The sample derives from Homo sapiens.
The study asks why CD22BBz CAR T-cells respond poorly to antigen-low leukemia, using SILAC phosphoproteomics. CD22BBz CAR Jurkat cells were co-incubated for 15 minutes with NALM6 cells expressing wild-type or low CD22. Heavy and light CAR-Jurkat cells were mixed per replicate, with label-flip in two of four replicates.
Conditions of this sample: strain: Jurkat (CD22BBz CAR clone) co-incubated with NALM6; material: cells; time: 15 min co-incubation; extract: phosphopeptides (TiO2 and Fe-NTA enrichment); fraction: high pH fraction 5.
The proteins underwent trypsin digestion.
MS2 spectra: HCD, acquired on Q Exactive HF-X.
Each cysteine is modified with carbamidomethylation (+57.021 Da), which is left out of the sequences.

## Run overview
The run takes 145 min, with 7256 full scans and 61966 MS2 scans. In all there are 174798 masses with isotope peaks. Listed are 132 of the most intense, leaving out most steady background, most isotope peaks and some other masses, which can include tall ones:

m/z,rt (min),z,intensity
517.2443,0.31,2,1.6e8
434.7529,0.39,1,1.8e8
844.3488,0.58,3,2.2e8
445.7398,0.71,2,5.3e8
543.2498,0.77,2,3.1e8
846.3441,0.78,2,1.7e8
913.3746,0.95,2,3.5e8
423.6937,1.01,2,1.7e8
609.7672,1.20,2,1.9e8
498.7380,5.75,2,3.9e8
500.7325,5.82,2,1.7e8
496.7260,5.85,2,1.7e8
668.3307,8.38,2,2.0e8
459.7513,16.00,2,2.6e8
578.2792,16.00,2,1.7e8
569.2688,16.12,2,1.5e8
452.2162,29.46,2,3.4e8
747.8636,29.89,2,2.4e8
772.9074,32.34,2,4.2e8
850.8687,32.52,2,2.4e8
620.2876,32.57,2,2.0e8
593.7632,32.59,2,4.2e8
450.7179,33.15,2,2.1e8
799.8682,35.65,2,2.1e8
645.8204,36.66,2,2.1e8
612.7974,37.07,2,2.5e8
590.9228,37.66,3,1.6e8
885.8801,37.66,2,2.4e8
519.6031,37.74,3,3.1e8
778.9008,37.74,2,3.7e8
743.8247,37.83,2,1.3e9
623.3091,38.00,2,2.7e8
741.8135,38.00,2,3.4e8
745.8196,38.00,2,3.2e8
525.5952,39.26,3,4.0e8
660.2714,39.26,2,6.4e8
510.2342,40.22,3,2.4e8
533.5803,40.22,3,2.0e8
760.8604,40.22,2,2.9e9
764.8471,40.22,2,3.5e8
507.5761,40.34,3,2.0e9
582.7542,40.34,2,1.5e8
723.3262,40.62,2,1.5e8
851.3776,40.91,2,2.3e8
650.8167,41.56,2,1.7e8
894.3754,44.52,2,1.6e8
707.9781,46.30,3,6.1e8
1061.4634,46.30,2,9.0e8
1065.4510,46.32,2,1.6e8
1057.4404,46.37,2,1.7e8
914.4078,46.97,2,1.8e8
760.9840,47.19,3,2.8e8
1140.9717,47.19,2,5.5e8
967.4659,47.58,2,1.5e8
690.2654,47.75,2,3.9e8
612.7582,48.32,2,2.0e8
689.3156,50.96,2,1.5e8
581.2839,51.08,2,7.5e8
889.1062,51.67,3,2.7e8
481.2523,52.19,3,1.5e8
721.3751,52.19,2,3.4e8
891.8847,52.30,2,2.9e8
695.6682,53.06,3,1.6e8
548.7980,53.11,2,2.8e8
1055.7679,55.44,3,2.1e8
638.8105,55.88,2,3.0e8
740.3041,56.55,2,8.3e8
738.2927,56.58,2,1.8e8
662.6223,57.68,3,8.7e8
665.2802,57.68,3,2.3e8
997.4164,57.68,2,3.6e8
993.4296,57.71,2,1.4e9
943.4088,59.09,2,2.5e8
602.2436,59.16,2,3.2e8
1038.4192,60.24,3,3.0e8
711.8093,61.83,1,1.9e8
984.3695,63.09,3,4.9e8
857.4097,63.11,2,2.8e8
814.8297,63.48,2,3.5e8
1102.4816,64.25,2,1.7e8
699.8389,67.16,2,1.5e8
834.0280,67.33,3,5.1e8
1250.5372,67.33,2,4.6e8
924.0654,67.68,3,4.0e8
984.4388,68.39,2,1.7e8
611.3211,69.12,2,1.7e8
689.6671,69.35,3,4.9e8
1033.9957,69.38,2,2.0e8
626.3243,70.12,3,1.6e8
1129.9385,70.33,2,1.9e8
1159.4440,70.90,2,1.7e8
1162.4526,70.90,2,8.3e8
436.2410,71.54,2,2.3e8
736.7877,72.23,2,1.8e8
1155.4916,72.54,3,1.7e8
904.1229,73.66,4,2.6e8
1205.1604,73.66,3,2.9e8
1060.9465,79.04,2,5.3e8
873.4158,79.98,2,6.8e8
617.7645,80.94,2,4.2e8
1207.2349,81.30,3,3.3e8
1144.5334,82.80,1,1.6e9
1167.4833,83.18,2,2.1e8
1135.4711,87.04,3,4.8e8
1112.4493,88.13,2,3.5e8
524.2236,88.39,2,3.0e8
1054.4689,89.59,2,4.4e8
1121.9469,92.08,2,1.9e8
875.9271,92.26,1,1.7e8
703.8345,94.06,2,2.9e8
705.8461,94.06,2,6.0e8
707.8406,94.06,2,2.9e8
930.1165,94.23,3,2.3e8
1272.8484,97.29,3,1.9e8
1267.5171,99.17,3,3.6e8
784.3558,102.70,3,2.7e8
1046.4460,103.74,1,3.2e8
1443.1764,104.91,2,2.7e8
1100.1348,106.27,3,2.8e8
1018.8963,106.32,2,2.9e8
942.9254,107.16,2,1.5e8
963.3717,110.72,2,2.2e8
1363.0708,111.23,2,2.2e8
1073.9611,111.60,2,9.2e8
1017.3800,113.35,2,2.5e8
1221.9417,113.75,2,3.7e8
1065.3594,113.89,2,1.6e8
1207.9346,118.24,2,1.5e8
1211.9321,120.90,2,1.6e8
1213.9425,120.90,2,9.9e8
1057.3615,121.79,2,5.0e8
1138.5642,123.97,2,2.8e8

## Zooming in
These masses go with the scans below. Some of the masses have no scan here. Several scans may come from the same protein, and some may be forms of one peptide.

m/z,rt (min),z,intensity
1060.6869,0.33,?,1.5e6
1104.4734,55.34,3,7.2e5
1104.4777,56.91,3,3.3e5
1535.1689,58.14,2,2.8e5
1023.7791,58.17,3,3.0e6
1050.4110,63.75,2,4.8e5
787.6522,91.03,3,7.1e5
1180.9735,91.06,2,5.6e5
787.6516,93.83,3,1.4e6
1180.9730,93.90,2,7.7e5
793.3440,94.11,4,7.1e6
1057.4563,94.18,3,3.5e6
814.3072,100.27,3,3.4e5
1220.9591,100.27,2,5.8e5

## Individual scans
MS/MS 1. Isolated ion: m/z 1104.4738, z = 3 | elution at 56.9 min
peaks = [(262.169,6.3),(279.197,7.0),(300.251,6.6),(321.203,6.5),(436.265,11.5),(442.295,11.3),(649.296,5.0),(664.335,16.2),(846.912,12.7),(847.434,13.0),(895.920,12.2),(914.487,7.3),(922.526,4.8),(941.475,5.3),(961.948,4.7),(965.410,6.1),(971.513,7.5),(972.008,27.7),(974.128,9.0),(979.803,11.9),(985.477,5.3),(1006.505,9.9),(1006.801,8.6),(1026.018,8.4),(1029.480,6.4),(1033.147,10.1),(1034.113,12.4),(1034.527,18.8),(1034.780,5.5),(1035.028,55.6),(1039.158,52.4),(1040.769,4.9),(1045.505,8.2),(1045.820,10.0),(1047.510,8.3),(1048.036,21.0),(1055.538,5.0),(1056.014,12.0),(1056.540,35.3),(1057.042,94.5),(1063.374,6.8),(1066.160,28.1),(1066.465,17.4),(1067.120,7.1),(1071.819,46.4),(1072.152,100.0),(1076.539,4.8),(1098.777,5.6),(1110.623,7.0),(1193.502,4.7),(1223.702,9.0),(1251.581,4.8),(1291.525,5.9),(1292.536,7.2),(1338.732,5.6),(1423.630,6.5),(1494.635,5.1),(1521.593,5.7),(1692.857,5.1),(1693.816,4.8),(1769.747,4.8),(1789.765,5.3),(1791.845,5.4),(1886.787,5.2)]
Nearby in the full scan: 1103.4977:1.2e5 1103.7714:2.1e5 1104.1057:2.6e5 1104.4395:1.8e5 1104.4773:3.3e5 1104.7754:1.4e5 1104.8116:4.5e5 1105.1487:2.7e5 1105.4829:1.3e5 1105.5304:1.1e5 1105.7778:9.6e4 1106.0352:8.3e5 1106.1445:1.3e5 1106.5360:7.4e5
Labelled peaks:
| m/z | ion |
|---|---|
| 262.17 | y(2)-NH3 |
| 279.20 | y(2) |
| 649.30 | b(6)-H3PO4 |
| 664.34 | y(11)++ |
| 846.91 | y(15)-H3PO4++ |
| 895.92 | y(15)++ |
| 965.41 | b(9)-H3PO4 |
| 1063.37 | b(9) |
| 1066.47 | y(18)-H2O++ |
| 1071.82 | prec-H3PO4+++ |
| 1072.15 | prec-H3PO4+++ 13C |
| 1193.50 | b(11)-H3PO4 |
| 1423.63 | b(13)-H3PO4 |
| 1521.59 | b(13) |
| 1692.86 | y(15)-H3PO4 |
| 1886.79 | b(17)-H3PO4 |
Best hit: R(+6)NTSS(ph)DNSDVEVMPAQS(ph)PR(+6)EDEESSIQK(+4) (very low, 20%) / R(+6)NTS(ph)SDNSDVEVMPAQS(ph)PR(+6)EDEESSIQK(+4) (very low, 20%) / R(+6)NT(ph)SSDNSDVEVMPAQS(ph)PR(+6)EDEESSIQK(+4) (very low, 10%) / R(+6)NTSSDNS(ph)DVEVMPAQS(ph)PR(+6)EDEESSIQK(+4) (very low, 5%)
Localization is not certain.
Source protein: Chromodomain-helicase-DNA-binding protein 8 (CHD8, Q9HCK8), if the peptide is right

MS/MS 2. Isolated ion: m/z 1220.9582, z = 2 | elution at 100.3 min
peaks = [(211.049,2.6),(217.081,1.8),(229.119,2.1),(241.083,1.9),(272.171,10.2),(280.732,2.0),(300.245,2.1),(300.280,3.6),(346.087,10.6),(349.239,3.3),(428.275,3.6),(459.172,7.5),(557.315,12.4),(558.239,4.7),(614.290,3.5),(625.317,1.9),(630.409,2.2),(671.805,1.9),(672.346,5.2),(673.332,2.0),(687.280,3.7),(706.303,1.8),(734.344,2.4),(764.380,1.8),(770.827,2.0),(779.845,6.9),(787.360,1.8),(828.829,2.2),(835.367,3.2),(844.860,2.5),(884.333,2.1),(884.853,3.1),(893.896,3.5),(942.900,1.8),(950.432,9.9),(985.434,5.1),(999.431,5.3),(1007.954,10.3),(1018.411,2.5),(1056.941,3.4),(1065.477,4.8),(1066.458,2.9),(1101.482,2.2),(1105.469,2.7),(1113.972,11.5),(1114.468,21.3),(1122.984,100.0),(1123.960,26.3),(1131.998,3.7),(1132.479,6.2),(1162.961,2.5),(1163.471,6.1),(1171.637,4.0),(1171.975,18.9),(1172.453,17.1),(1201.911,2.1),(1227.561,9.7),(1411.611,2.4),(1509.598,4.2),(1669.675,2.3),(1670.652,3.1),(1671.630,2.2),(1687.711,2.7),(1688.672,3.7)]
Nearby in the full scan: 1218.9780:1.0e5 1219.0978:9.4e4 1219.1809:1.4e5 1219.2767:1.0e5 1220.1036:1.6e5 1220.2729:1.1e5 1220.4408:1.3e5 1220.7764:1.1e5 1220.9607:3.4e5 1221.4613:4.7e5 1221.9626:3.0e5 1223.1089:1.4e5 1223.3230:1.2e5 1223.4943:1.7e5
Labelled peaks:
| m/z | ion |
|---|---|
| 272.17 | y(2) |
| 346.09 | b(3) |
| 428.28 | y(3) |
| 459.17 | b(4) |
| 557.32 | y(4) |
| 558.24 | b(5) |
| 672.35 | y(5) |
| 687.28 | b(6) |
| 787.36 | y(6) |
| 828.83 | y(13)-H3PO4++ |
| 985.43 | y(8)-H3PO4 |
| 999.43 | y(16)-H3PO4++ |
| 1056.94 | y(17)-H3PO4++ |
| 1114.47 | y(9)-H3PO4 |
| 1171.98 | prec-H3PO4++ |
| 1227.56 | y(10)-H3PO4 |
Best hit: DDDLVEFS(ph)DLES(ph)EDDERPR (high, 99%)
Source protein: Chromodomain-helicase-DNA-binding protein 8 (CHD8, Q9HCK8)

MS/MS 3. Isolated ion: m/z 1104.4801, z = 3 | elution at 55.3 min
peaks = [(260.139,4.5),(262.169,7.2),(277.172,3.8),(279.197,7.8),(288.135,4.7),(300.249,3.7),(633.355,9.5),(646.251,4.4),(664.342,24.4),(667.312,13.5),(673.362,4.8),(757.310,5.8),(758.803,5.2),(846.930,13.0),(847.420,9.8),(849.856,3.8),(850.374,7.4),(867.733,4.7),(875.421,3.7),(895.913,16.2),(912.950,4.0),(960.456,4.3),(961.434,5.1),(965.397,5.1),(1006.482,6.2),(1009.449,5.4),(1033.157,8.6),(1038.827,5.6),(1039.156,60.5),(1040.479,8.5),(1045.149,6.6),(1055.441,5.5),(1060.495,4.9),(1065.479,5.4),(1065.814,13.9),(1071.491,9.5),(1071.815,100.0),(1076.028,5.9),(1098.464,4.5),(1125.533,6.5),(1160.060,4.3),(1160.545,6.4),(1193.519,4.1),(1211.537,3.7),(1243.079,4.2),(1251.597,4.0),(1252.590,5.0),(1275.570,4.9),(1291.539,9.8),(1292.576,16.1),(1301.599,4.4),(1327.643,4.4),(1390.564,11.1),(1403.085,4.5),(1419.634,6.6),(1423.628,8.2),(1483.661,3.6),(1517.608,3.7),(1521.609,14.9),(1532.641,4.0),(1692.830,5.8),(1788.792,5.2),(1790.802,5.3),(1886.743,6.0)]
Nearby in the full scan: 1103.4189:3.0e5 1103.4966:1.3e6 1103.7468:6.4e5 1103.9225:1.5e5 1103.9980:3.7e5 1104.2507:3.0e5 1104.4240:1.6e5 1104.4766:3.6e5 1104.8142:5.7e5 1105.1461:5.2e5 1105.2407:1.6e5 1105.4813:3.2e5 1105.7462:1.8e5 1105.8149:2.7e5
Labelled peaks:
| m/z | ion |
|---|---|
| 262.17 | y(2)-NH3 |
| 277.17 | b(2) |
| 279.20 | y(2) |
| 646.25 | b(11)++ |
| 664.34 | y(11)++ |
| 667.31 | b(6) |
| 846.93 | y(15)-H3PO4++ |
| 850.37 | b(8)-H3PO4 |
| 895.91 | y(15)++ |
| 961.43 | y(16)++ |
| 965.40 | b(9)-H3PO4 |
| 1071.82 | prec-H3PO4+++ |
| 1076.03 | y(19)-H3PO4++ |
| 1098.46 | prec-H2O+++ |
| 1193.52 | b(11)-H3PO4 |
| 1292.58 | b(12)-H3PO4 |
| 1390.56 | b(12) |
| 1423.63 | b(13)-H3PO4 |
| 1521.61 | b(13) |
| 1692.83 | y(15)-H3PO4 |
Best hit: R(+6)NTSSDNS(ph)DVEVMPAQS(ph)PR(+6)EDEESSIQK(+4) (fairly high, 85%)
Source protein: Chromodomain-helicase-DNA-binding protein 8 (CHD8, Q9HCK8)

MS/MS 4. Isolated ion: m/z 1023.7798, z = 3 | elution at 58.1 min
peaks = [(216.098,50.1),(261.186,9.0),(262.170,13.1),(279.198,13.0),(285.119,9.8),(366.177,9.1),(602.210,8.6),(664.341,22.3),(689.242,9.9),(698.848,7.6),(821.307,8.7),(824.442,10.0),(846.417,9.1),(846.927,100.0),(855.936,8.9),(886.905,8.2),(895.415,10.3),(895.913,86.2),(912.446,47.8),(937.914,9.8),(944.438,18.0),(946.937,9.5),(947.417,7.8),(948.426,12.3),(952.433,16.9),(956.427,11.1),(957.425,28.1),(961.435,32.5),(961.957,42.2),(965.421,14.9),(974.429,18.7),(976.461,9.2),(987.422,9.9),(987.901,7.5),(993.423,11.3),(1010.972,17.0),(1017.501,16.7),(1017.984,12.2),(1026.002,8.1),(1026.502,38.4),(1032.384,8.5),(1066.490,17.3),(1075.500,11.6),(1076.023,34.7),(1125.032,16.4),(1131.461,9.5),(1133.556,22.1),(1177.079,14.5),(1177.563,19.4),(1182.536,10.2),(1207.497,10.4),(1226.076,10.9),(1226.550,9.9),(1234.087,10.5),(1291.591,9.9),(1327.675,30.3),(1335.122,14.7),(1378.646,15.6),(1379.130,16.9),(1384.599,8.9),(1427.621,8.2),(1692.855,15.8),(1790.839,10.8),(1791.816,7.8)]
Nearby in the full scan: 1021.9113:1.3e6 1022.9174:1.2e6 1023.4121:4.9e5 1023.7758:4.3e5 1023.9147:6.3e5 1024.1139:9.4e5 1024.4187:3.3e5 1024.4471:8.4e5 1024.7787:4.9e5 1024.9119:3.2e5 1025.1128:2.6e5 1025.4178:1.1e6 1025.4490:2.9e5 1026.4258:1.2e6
Against scan 3, the neutral mass is about 242.10 Da lighter. The peaks in common include that scan's y(2), y(11)++, y(15)++ and y(16)++.
Labelled peaks:
| m/z | ion |
|---|---|
| 216.10 | b(2) |
| 261.19 | y(2)-H2O |
| 262.17 | y(2)-NH3 |
| 279.20 | y(2) |
| 285.12 | b(3)-H2O |
| 602.21 | b(6)-NH3 |
| 664.34 | y(11)++ |
| 689.24 | b(7)-NH3 |
| 698.85 | y(12)-H3PO4++ |
| 824.44 | y(7) |
| 846.93 | y(15)-H3PO4++ |
| 886.91 | y(15)-H2O++ |
| 895.91 | y(15)++ |
| 912.45 | y(16)-H3PO4++ |
| 952.43 | b(18)-H3PO4++ |
| 961.44 | y(16)++ |
| 1010.97 | y(17)++ |
| 1026.50 | y(18)-H3PO4++ |
| 1032.38 | b(10)-NH3 |
| 1066.49 | y(18)-H2O++ |
| 1075.50 | y(18)++ |
| 1076.02 | y(19)-H3PO4++ |
| 1125.03 | y(19)++ |
| 1131.46 | b(11)-NH3 |
| 1133.56 | y(20)-H3PO4++ |
| 1177.08 | y(21)-H3PO4++ |
| 1182.54 | y(20)++ |
| 1226.08 | y(21)++ |
| 1234.09 | y(22)-H3PO4++ |
| 1291.59 | y(23)-H3PO4++ |
| 1327.68 | y(11) |
| 1335.12 | y(24)-H3PO4++ |
| 1378.65 | y(25)-H3PO4++ |
| 1427.62 | y(25)++ |
| 1692.86 | y(15)-H3PO4 |
| 1790.84 | y(15) |
Best hit: NTSSDNSDVEVMPAQS(ph)PR(+6)EDEESSIQK(+4) (high, 99%)
Source protein: Chromodomain-helicase-DNA-binding protein 8 (CHD8, Q9HCK8)

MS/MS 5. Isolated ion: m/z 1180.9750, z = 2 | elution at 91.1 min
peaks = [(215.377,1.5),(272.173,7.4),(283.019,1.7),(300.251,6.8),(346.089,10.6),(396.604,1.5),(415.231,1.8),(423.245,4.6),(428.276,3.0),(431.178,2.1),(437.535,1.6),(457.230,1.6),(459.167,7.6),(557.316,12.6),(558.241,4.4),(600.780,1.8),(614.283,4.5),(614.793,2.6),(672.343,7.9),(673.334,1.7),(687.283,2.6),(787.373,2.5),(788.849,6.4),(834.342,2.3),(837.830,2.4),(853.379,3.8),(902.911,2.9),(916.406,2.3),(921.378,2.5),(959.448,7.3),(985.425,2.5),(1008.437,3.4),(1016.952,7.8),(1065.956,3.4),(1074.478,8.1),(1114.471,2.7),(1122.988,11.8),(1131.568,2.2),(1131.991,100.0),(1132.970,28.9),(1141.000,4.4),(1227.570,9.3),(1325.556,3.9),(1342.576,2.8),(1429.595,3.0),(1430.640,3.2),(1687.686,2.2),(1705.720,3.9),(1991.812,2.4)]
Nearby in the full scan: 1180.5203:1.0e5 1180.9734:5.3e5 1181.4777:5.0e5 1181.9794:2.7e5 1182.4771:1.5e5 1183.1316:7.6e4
Compared with scan 2, this peptide measures about 79.97 Da lighter. Shared peaks include scan 2's b(4), b(5), b(6), y(2), y(3), y(4), y(5) and y(6).
Labelled peaks:
| m/z | ion |
|---|---|
| 272.17 | y(2) |
| 346.09 | b(3) |
| 428.28 | y(3) |
| 431.18 | a(4) |
| 457.23 | int. DLVE |
| 459.17 | b(4) |
| 557.32 | y(4) |
| 558.24 | b(5) |
| 614.28 | y(10)-H3PO4++ |
| 672.34 | y(5) |
| 687.28 | b(6) |
| 787.37 | y(6) |
| 788.85 | y(13)-H3PO4++ |
| 834.34 | b(7) |
| 837.83 | y(13)++ |
| 853.38 | y(14)-H3PO4++ |
| 902.91 | y(15)-H3PO4++ |
| 916.41 | y(7) |
| 921.38 | b(8) |
| 959.45 | y(16)-H3PO4++ |
| 985.43 | y(8)-H3PO4 |
| 1008.44 | y(16)++ |
| 1016.95 | y(17)-H3PO4++ |
| 1065.96 | y(17)++ |
| 1074.48 | y(18)-H3PO4++ |
| 1114.47 | y(9)-H3PO4 |
| 1131.99 | prec-H3PO4++ |
| 1227.57 | y(10)-H3PO4 |
| 1325.56 | y(10) |
| 1342.58 | y(11)-H3PO4 |
| 1429.60 | y(12)-H3PO4 |
| 1705.72 | y(14)-H3PO4 |
| 1991.81 | b(17)-H3PO4 |
Best hit: DDDLVEFSDLES(ph)EDDERPR (high, 99%)
Source protein: Chromodomain-helicase-DNA-binding protein 8 (CHD8, Q9HCK8)

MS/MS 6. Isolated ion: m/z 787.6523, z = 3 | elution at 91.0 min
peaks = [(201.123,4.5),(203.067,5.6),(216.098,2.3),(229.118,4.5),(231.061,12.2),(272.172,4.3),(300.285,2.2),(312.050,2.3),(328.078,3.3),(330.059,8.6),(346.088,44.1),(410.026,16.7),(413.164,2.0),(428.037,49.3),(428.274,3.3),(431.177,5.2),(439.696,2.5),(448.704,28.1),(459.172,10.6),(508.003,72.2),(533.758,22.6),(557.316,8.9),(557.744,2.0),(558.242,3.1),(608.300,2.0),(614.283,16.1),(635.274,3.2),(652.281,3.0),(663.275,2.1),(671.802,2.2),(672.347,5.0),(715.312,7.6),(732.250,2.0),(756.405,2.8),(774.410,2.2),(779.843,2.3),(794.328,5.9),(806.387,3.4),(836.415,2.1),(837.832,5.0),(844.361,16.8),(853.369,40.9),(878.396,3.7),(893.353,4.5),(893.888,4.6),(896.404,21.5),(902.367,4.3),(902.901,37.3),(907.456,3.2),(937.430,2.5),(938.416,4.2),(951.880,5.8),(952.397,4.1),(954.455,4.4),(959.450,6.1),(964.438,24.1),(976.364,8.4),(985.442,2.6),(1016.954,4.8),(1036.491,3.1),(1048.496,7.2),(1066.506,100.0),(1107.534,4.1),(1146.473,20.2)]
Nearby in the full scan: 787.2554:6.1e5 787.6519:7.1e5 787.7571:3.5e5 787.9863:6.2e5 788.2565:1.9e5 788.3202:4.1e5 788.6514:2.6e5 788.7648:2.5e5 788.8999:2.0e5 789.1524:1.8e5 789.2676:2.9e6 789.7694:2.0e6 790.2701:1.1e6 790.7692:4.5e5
The same neutral mass as scan 5, in a different charge state and at about the same time. Recurring here: scan 5's b(3), b(4), b(5), y(2), y(3), y(4), y(5) and y(13)++.
Labelled peaks:
| m/z | ion |
|---|---|
| 203.07 | a(2) |
| 231.06 | b(2) |
| 272.17 | y(2) |
| 328.08 | b(3)-H2O |
| 346.09 | b(3) |
| 428.27 | y(3) |
| 431.18 | a(4) |
| 459.17 | b(4) |
| 557.32 | y(4) |
| 557.74 | y(9)-H3PO4++ |
| 558.24 | b(5) |
| 614.28 | y(10)-H3PO4++ |
| 663.28 | y(10)++ |
| 671.80 | y(11)-H3PO4++ |
| 672.35 | y(5) |
| 715.31 | y(12)-H3PO4++ |
| 837.83 | y(13)++ |
| 853.37 | y(14)-H3PO4++ |
| 893.35 | y(14)-H2O++ |
| 902.37 | y(14)++ |
| 902.90 | y(15)-H3PO4++ |
| 951.88 | y(15)++ |
| 959.45 | y(16)-H3PO4++ |
| 985.44 | y(8)-H3PO4 |
| 1016.95 | y(17)-H3PO4++ |
Best hit: DDDLVEFSDLES(ph)EDDERPR (high, 99%)
Source protein: Chromodomain-helicase-DNA-binding protein 8 (CHD8, Q9HCK8)

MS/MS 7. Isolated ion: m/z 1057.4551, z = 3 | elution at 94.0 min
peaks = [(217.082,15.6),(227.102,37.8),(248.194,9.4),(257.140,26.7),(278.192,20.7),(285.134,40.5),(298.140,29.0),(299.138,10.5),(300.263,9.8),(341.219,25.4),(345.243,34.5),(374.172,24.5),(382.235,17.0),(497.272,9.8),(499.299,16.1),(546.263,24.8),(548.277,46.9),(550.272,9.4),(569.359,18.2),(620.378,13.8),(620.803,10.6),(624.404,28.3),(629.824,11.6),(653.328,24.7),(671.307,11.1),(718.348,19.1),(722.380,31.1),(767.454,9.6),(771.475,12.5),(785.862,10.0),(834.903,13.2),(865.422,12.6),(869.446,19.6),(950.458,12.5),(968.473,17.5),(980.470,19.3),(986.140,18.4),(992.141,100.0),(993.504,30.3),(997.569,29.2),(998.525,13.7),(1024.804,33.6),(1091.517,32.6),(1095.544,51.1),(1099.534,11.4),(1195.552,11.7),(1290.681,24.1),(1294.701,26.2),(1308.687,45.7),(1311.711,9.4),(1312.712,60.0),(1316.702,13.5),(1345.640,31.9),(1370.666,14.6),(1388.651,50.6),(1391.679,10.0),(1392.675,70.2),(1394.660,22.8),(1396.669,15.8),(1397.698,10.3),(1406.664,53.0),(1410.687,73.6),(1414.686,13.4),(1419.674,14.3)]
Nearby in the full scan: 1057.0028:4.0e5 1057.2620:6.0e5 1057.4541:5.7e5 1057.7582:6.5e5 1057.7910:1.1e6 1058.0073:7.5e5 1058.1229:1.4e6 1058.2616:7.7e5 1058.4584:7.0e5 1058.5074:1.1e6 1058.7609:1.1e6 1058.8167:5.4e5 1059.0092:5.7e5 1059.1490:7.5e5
Labelled peaks: nothing assigned
Best hit: no peptide assigned

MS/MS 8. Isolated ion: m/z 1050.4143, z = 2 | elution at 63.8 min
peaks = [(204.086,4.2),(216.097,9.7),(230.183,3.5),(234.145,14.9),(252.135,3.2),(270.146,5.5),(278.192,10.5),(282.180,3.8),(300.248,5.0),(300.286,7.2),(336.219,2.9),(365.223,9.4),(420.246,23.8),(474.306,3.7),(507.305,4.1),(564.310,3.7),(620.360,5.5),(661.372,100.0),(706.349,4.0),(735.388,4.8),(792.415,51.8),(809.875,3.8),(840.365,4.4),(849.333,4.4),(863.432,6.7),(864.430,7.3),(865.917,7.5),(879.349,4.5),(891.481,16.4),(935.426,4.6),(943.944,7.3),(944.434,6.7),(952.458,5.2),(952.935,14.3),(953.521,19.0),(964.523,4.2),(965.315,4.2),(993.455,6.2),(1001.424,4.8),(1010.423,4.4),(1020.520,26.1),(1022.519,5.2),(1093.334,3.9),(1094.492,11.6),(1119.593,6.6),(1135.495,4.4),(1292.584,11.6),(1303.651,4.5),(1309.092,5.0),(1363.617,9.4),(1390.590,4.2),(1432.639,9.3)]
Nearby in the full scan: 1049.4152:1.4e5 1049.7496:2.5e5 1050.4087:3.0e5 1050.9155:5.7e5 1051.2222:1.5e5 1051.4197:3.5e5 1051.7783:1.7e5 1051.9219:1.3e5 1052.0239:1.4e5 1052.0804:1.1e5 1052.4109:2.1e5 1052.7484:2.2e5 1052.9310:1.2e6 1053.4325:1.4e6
Labelled peaks:
| m/z | ion |
|---|---|
| 216.10 | b(2) |
| 278.19 | y(2) |
| 365.22 | y(3) |
| 661.37 | y(6) |
| 792.42 | y(7) |
| 891.48 | y(8) |
| 1001.42 | prec-H3PO4++ |
| 1020.52 | y(9) |
| 1119.59 | y(10) |
| 1303.65 | y(12)-H3PO4 |
Best hit: NTSS(ph)DNS(ph)DVEVMPAQSPR(+6) (low, 45%) / NTS(ph)SDNS(ph)DVEVMPAQSPR(+6) (low, 40%)
Localization is not certain.
Source protein: Chromodomain-helicase-DNA-binding protein 8 (CHD8, Q9HCK8)

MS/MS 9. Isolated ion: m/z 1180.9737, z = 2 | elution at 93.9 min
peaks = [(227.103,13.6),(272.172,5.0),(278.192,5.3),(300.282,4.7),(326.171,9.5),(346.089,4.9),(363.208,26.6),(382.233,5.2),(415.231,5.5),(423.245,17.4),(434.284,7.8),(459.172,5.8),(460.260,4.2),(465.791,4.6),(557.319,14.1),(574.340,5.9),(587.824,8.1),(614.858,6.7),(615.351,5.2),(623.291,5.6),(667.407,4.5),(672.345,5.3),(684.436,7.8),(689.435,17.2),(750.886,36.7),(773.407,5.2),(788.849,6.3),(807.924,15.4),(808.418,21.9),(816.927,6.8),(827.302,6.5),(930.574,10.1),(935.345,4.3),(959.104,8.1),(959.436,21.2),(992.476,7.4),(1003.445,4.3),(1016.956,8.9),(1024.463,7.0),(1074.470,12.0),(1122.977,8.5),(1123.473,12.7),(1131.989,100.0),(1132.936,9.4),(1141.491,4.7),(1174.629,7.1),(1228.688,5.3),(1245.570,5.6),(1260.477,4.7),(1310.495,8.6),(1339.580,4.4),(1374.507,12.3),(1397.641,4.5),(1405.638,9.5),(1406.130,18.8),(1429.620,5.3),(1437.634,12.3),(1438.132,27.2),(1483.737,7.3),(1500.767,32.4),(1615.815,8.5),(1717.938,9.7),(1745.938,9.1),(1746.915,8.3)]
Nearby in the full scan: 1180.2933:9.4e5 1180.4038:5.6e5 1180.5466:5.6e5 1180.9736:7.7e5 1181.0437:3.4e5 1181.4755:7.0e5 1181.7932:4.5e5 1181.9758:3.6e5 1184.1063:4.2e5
Same neutral mass as scan 6, in a different charge state, but 3 min later. A modification may sit on another residue here, which would move the fragments between the two sites. Shared peaks include that scan's b(3), b(4), y(2), y(4) and y(5).
Labelled peaks:
| m/z | ion |
|---|---|
| 272.17 | y(2) |
| 346.09 | b(3) |
| 459.17 | b(4) |
| 557.32 | y(4) |
| 623.29 | y(10)++ |
| 672.35 | y(5) |
| 788.85 | y(13)-H3PO4++ |
| 959.44 | y(16)-H3PO4++ |
| 1003.45 | y(8) |
| 1016.96 | y(17)-H3PO4++ |
| 1074.47 | y(18)-H3PO4++ |
| 1123.47 | y(18)++ |
| 1131.99 | prec-H3PO4++ |
| 1245.57 | y(10) |
| 1429.62 | y(12)-H3PO4 |
Best hit: DDDLVEFS(ph)DLESEDDERPR (high, 99%)
Source protein: Chromodomain-helicase-DNA-binding protein 8 (CHD8, Q9HCK8)

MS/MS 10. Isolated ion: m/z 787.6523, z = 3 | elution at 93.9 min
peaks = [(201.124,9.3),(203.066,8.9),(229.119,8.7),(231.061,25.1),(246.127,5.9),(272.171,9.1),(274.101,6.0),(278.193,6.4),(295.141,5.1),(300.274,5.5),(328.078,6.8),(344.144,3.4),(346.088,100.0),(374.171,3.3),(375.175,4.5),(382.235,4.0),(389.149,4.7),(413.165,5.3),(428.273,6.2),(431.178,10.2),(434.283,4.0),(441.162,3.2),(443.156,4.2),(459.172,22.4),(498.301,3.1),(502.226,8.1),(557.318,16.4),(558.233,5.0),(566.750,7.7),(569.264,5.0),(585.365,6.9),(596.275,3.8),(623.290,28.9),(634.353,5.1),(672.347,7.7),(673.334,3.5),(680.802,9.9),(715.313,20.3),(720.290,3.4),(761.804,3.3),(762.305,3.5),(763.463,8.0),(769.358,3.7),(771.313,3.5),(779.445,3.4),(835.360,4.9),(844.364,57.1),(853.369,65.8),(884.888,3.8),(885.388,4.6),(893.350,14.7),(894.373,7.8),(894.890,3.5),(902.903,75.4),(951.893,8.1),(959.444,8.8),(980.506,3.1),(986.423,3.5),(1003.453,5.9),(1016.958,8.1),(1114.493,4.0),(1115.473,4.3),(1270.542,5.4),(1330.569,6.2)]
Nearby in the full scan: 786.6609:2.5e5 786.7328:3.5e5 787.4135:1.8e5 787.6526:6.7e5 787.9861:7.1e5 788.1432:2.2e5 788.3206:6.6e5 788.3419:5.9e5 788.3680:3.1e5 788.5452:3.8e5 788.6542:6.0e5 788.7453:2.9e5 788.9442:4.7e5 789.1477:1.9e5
The same precursor as scan 6, but 3 min later. A modification may sit on another residue here, which would move the fragments between the two sites. Shared peaks include scan 6's b(2), b(3), b(4), y(2), y(3), y(4), y(5) and y(15)++.
Labelled peaks:
| m/z | ion |
|---|---|
| 201.12 | int. DL-CO |
| 203.07 | a(2) |
| 229.12 | int. DL |
| 231.06 | b(2) |
| 272.17 | y(2) |
| 328.08 | b(3)-H2O |
| 344.14 | int. DDL |
| 346.09 | b(3) |
| 428.27 | y(3) |
| 431.18 | a(4) |
| 441.16 | b(4)-H2O |
| 459.17 | b(4) |
| 502.23 | y(8)++ |
| 557.32 | y(4) |
| 566.75 | y(9)++ |
| 623.29 | y(10)++ |
| 672.35 | y(5) |
| 680.80 | y(11)++ |
| 715.31 | y(12)-H3PO4++ |
| 769.36 | y(6)-H2O |
| 853.37 | y(14)-H3PO4++ |
| 893.35 | y(14)-H2O++ |
| 902.90 | y(15)-H3PO4++ |
| 951.89 | y(15)++ |
| 959.44 | y(16)-H3PO4++ |
| 986.42 | y(8)-NH3 |
| 1003.45 | y(8) |
| 1016.96 | y(17)-H3PO4++ |
Best hit: DDDLVEFS(ph)DLESEDDERPR (high, 99%)
Source protein: Chromodomain-helicase-DNA-binding protein 8 (CHD8, Q9HCK8)

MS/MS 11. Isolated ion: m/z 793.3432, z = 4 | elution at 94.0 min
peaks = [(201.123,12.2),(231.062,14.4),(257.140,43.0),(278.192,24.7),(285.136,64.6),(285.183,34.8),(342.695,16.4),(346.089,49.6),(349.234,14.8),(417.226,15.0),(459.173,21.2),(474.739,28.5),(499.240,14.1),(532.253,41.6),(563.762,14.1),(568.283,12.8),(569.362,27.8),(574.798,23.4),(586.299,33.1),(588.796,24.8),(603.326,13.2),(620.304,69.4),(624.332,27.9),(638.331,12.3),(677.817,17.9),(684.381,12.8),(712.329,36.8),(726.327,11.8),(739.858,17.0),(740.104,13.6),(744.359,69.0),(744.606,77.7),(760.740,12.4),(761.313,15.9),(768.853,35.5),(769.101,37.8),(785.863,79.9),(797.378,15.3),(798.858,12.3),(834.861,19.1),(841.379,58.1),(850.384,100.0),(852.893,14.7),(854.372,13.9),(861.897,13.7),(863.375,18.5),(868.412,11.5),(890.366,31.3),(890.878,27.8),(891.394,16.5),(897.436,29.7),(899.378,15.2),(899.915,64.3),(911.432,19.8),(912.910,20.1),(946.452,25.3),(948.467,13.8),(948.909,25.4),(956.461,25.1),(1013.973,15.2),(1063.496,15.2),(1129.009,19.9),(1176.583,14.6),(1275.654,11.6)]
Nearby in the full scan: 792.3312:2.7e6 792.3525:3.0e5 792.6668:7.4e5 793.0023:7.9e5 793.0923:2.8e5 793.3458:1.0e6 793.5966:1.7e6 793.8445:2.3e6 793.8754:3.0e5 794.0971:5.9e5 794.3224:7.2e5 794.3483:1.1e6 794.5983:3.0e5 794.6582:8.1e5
Labelled peaks:
| m/z | ion |
|---|---|
| 231.06 | int. DD |
| 257.14 | a(2) |
| 278.19 | y(2) |
| 285.14 | b(2) |
| 285.18 | y(4)++ |
| 342.70 | y(5)++ |
| 346.09 | int. DDD |
| 417.23 | b(7)++ |
| 459.17 | int. DDDL |
| 474.74 | b(8)++ |
| 499.24 | y(8)-H3PO4++ |
| 532.25 | b(9)++ |
| 563.76 | y(9)-H3PO4++ |
| 568.28 | b(5)-H2O |
| 569.36 | y(4) |
| 586.30 | b(5) |
| 588.80 | b(10)++ |
| 620.30 | y(10)-H3PO4++ |
| 638.33 | b(11)++ |
| 677.82 | y(11)-H3PO4++ |
| 684.38 | y(5) |
| 761.31 | y(12)-H3PO4++ |
| 768.85 | prec-H3PO4++++ |
| 769.10 | prec-H3PO4++++ 13C |
| 868.41 | b(15)-H3PO4++ |
| 899.38 | y(14)-H3PO4++ |
| 911.43 | y(7)-NH3 |
| 948.47 | b(8) |
| 948.91 | y(15)-H3PO4++ |
| 1063.50 | b(9) |
| 1176.58 | b(10) |
| 1275.65 | b(11) |
Best hit: HFSTLK(+4)DDDLVEFS(ph)DLES(ph)EDDER(+6)PR(+6) (high, 99%)
Source protein: Chromodomain-helicase-DNA-binding protein 8 (CHD8, Q9HCK8)

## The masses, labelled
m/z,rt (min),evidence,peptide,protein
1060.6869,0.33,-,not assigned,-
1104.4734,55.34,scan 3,R(+6)NTSSDNS(ph)DVEVMPAQS(ph)PR(+6)EDEESSIQK(+4),CHD8
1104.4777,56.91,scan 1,R(+6)NTSS(ph)DNSDVEVMPAQS(ph)PR(+6)EDEESSIQK(+4) (only a guess),"CHD8, if the peptide is right"
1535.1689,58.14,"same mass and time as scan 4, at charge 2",NTSSDNSDVEVMPAQS(ph)PR(+6)EDEESSIQK(+4),CHD8
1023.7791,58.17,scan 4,NTSSDNSDVEVMPAQS(ph)PR(+6)EDEESSIQK(+4),CHD8
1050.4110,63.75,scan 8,NTSS(ph)DNS(ph)DVEVMPAQSPR(+6) (site uncertain),CHD8
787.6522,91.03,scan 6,DDDLVEFSDLES(ph)EDDERPR,CHD8
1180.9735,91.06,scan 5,DDDLVEFSDLES(ph)EDDERPR,CHD8
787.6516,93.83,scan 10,DDDLVEFS(ph)DLESEDDERPR,CHD8
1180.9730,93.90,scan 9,DDDLVEFS(ph)DLESEDDERPR,CHD8
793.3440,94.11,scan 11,HFSTLK(+4)DDDLVEFS(ph)DLES(ph)EDDER(+6)PR(+6),CHD8
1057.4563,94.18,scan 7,not assigned,-
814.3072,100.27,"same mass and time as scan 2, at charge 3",DDDLVEFS(ph)DLES(ph)EDDERPR,CHD8
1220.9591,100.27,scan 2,DDDLVEFS(ph)DLES(ph)EDDERPR,CHD8

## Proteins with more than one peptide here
- Scans 2, 3, 4, 5, 6, 8, 9, 10 and 11: 5 peptides of Chromodomain-helicase-DNA-binding protein 8 (CHD8, Q9HCK8). These scans cover residues 546-573 and 1407-1431 of its 2581 residues. Scan 1 may belong here too.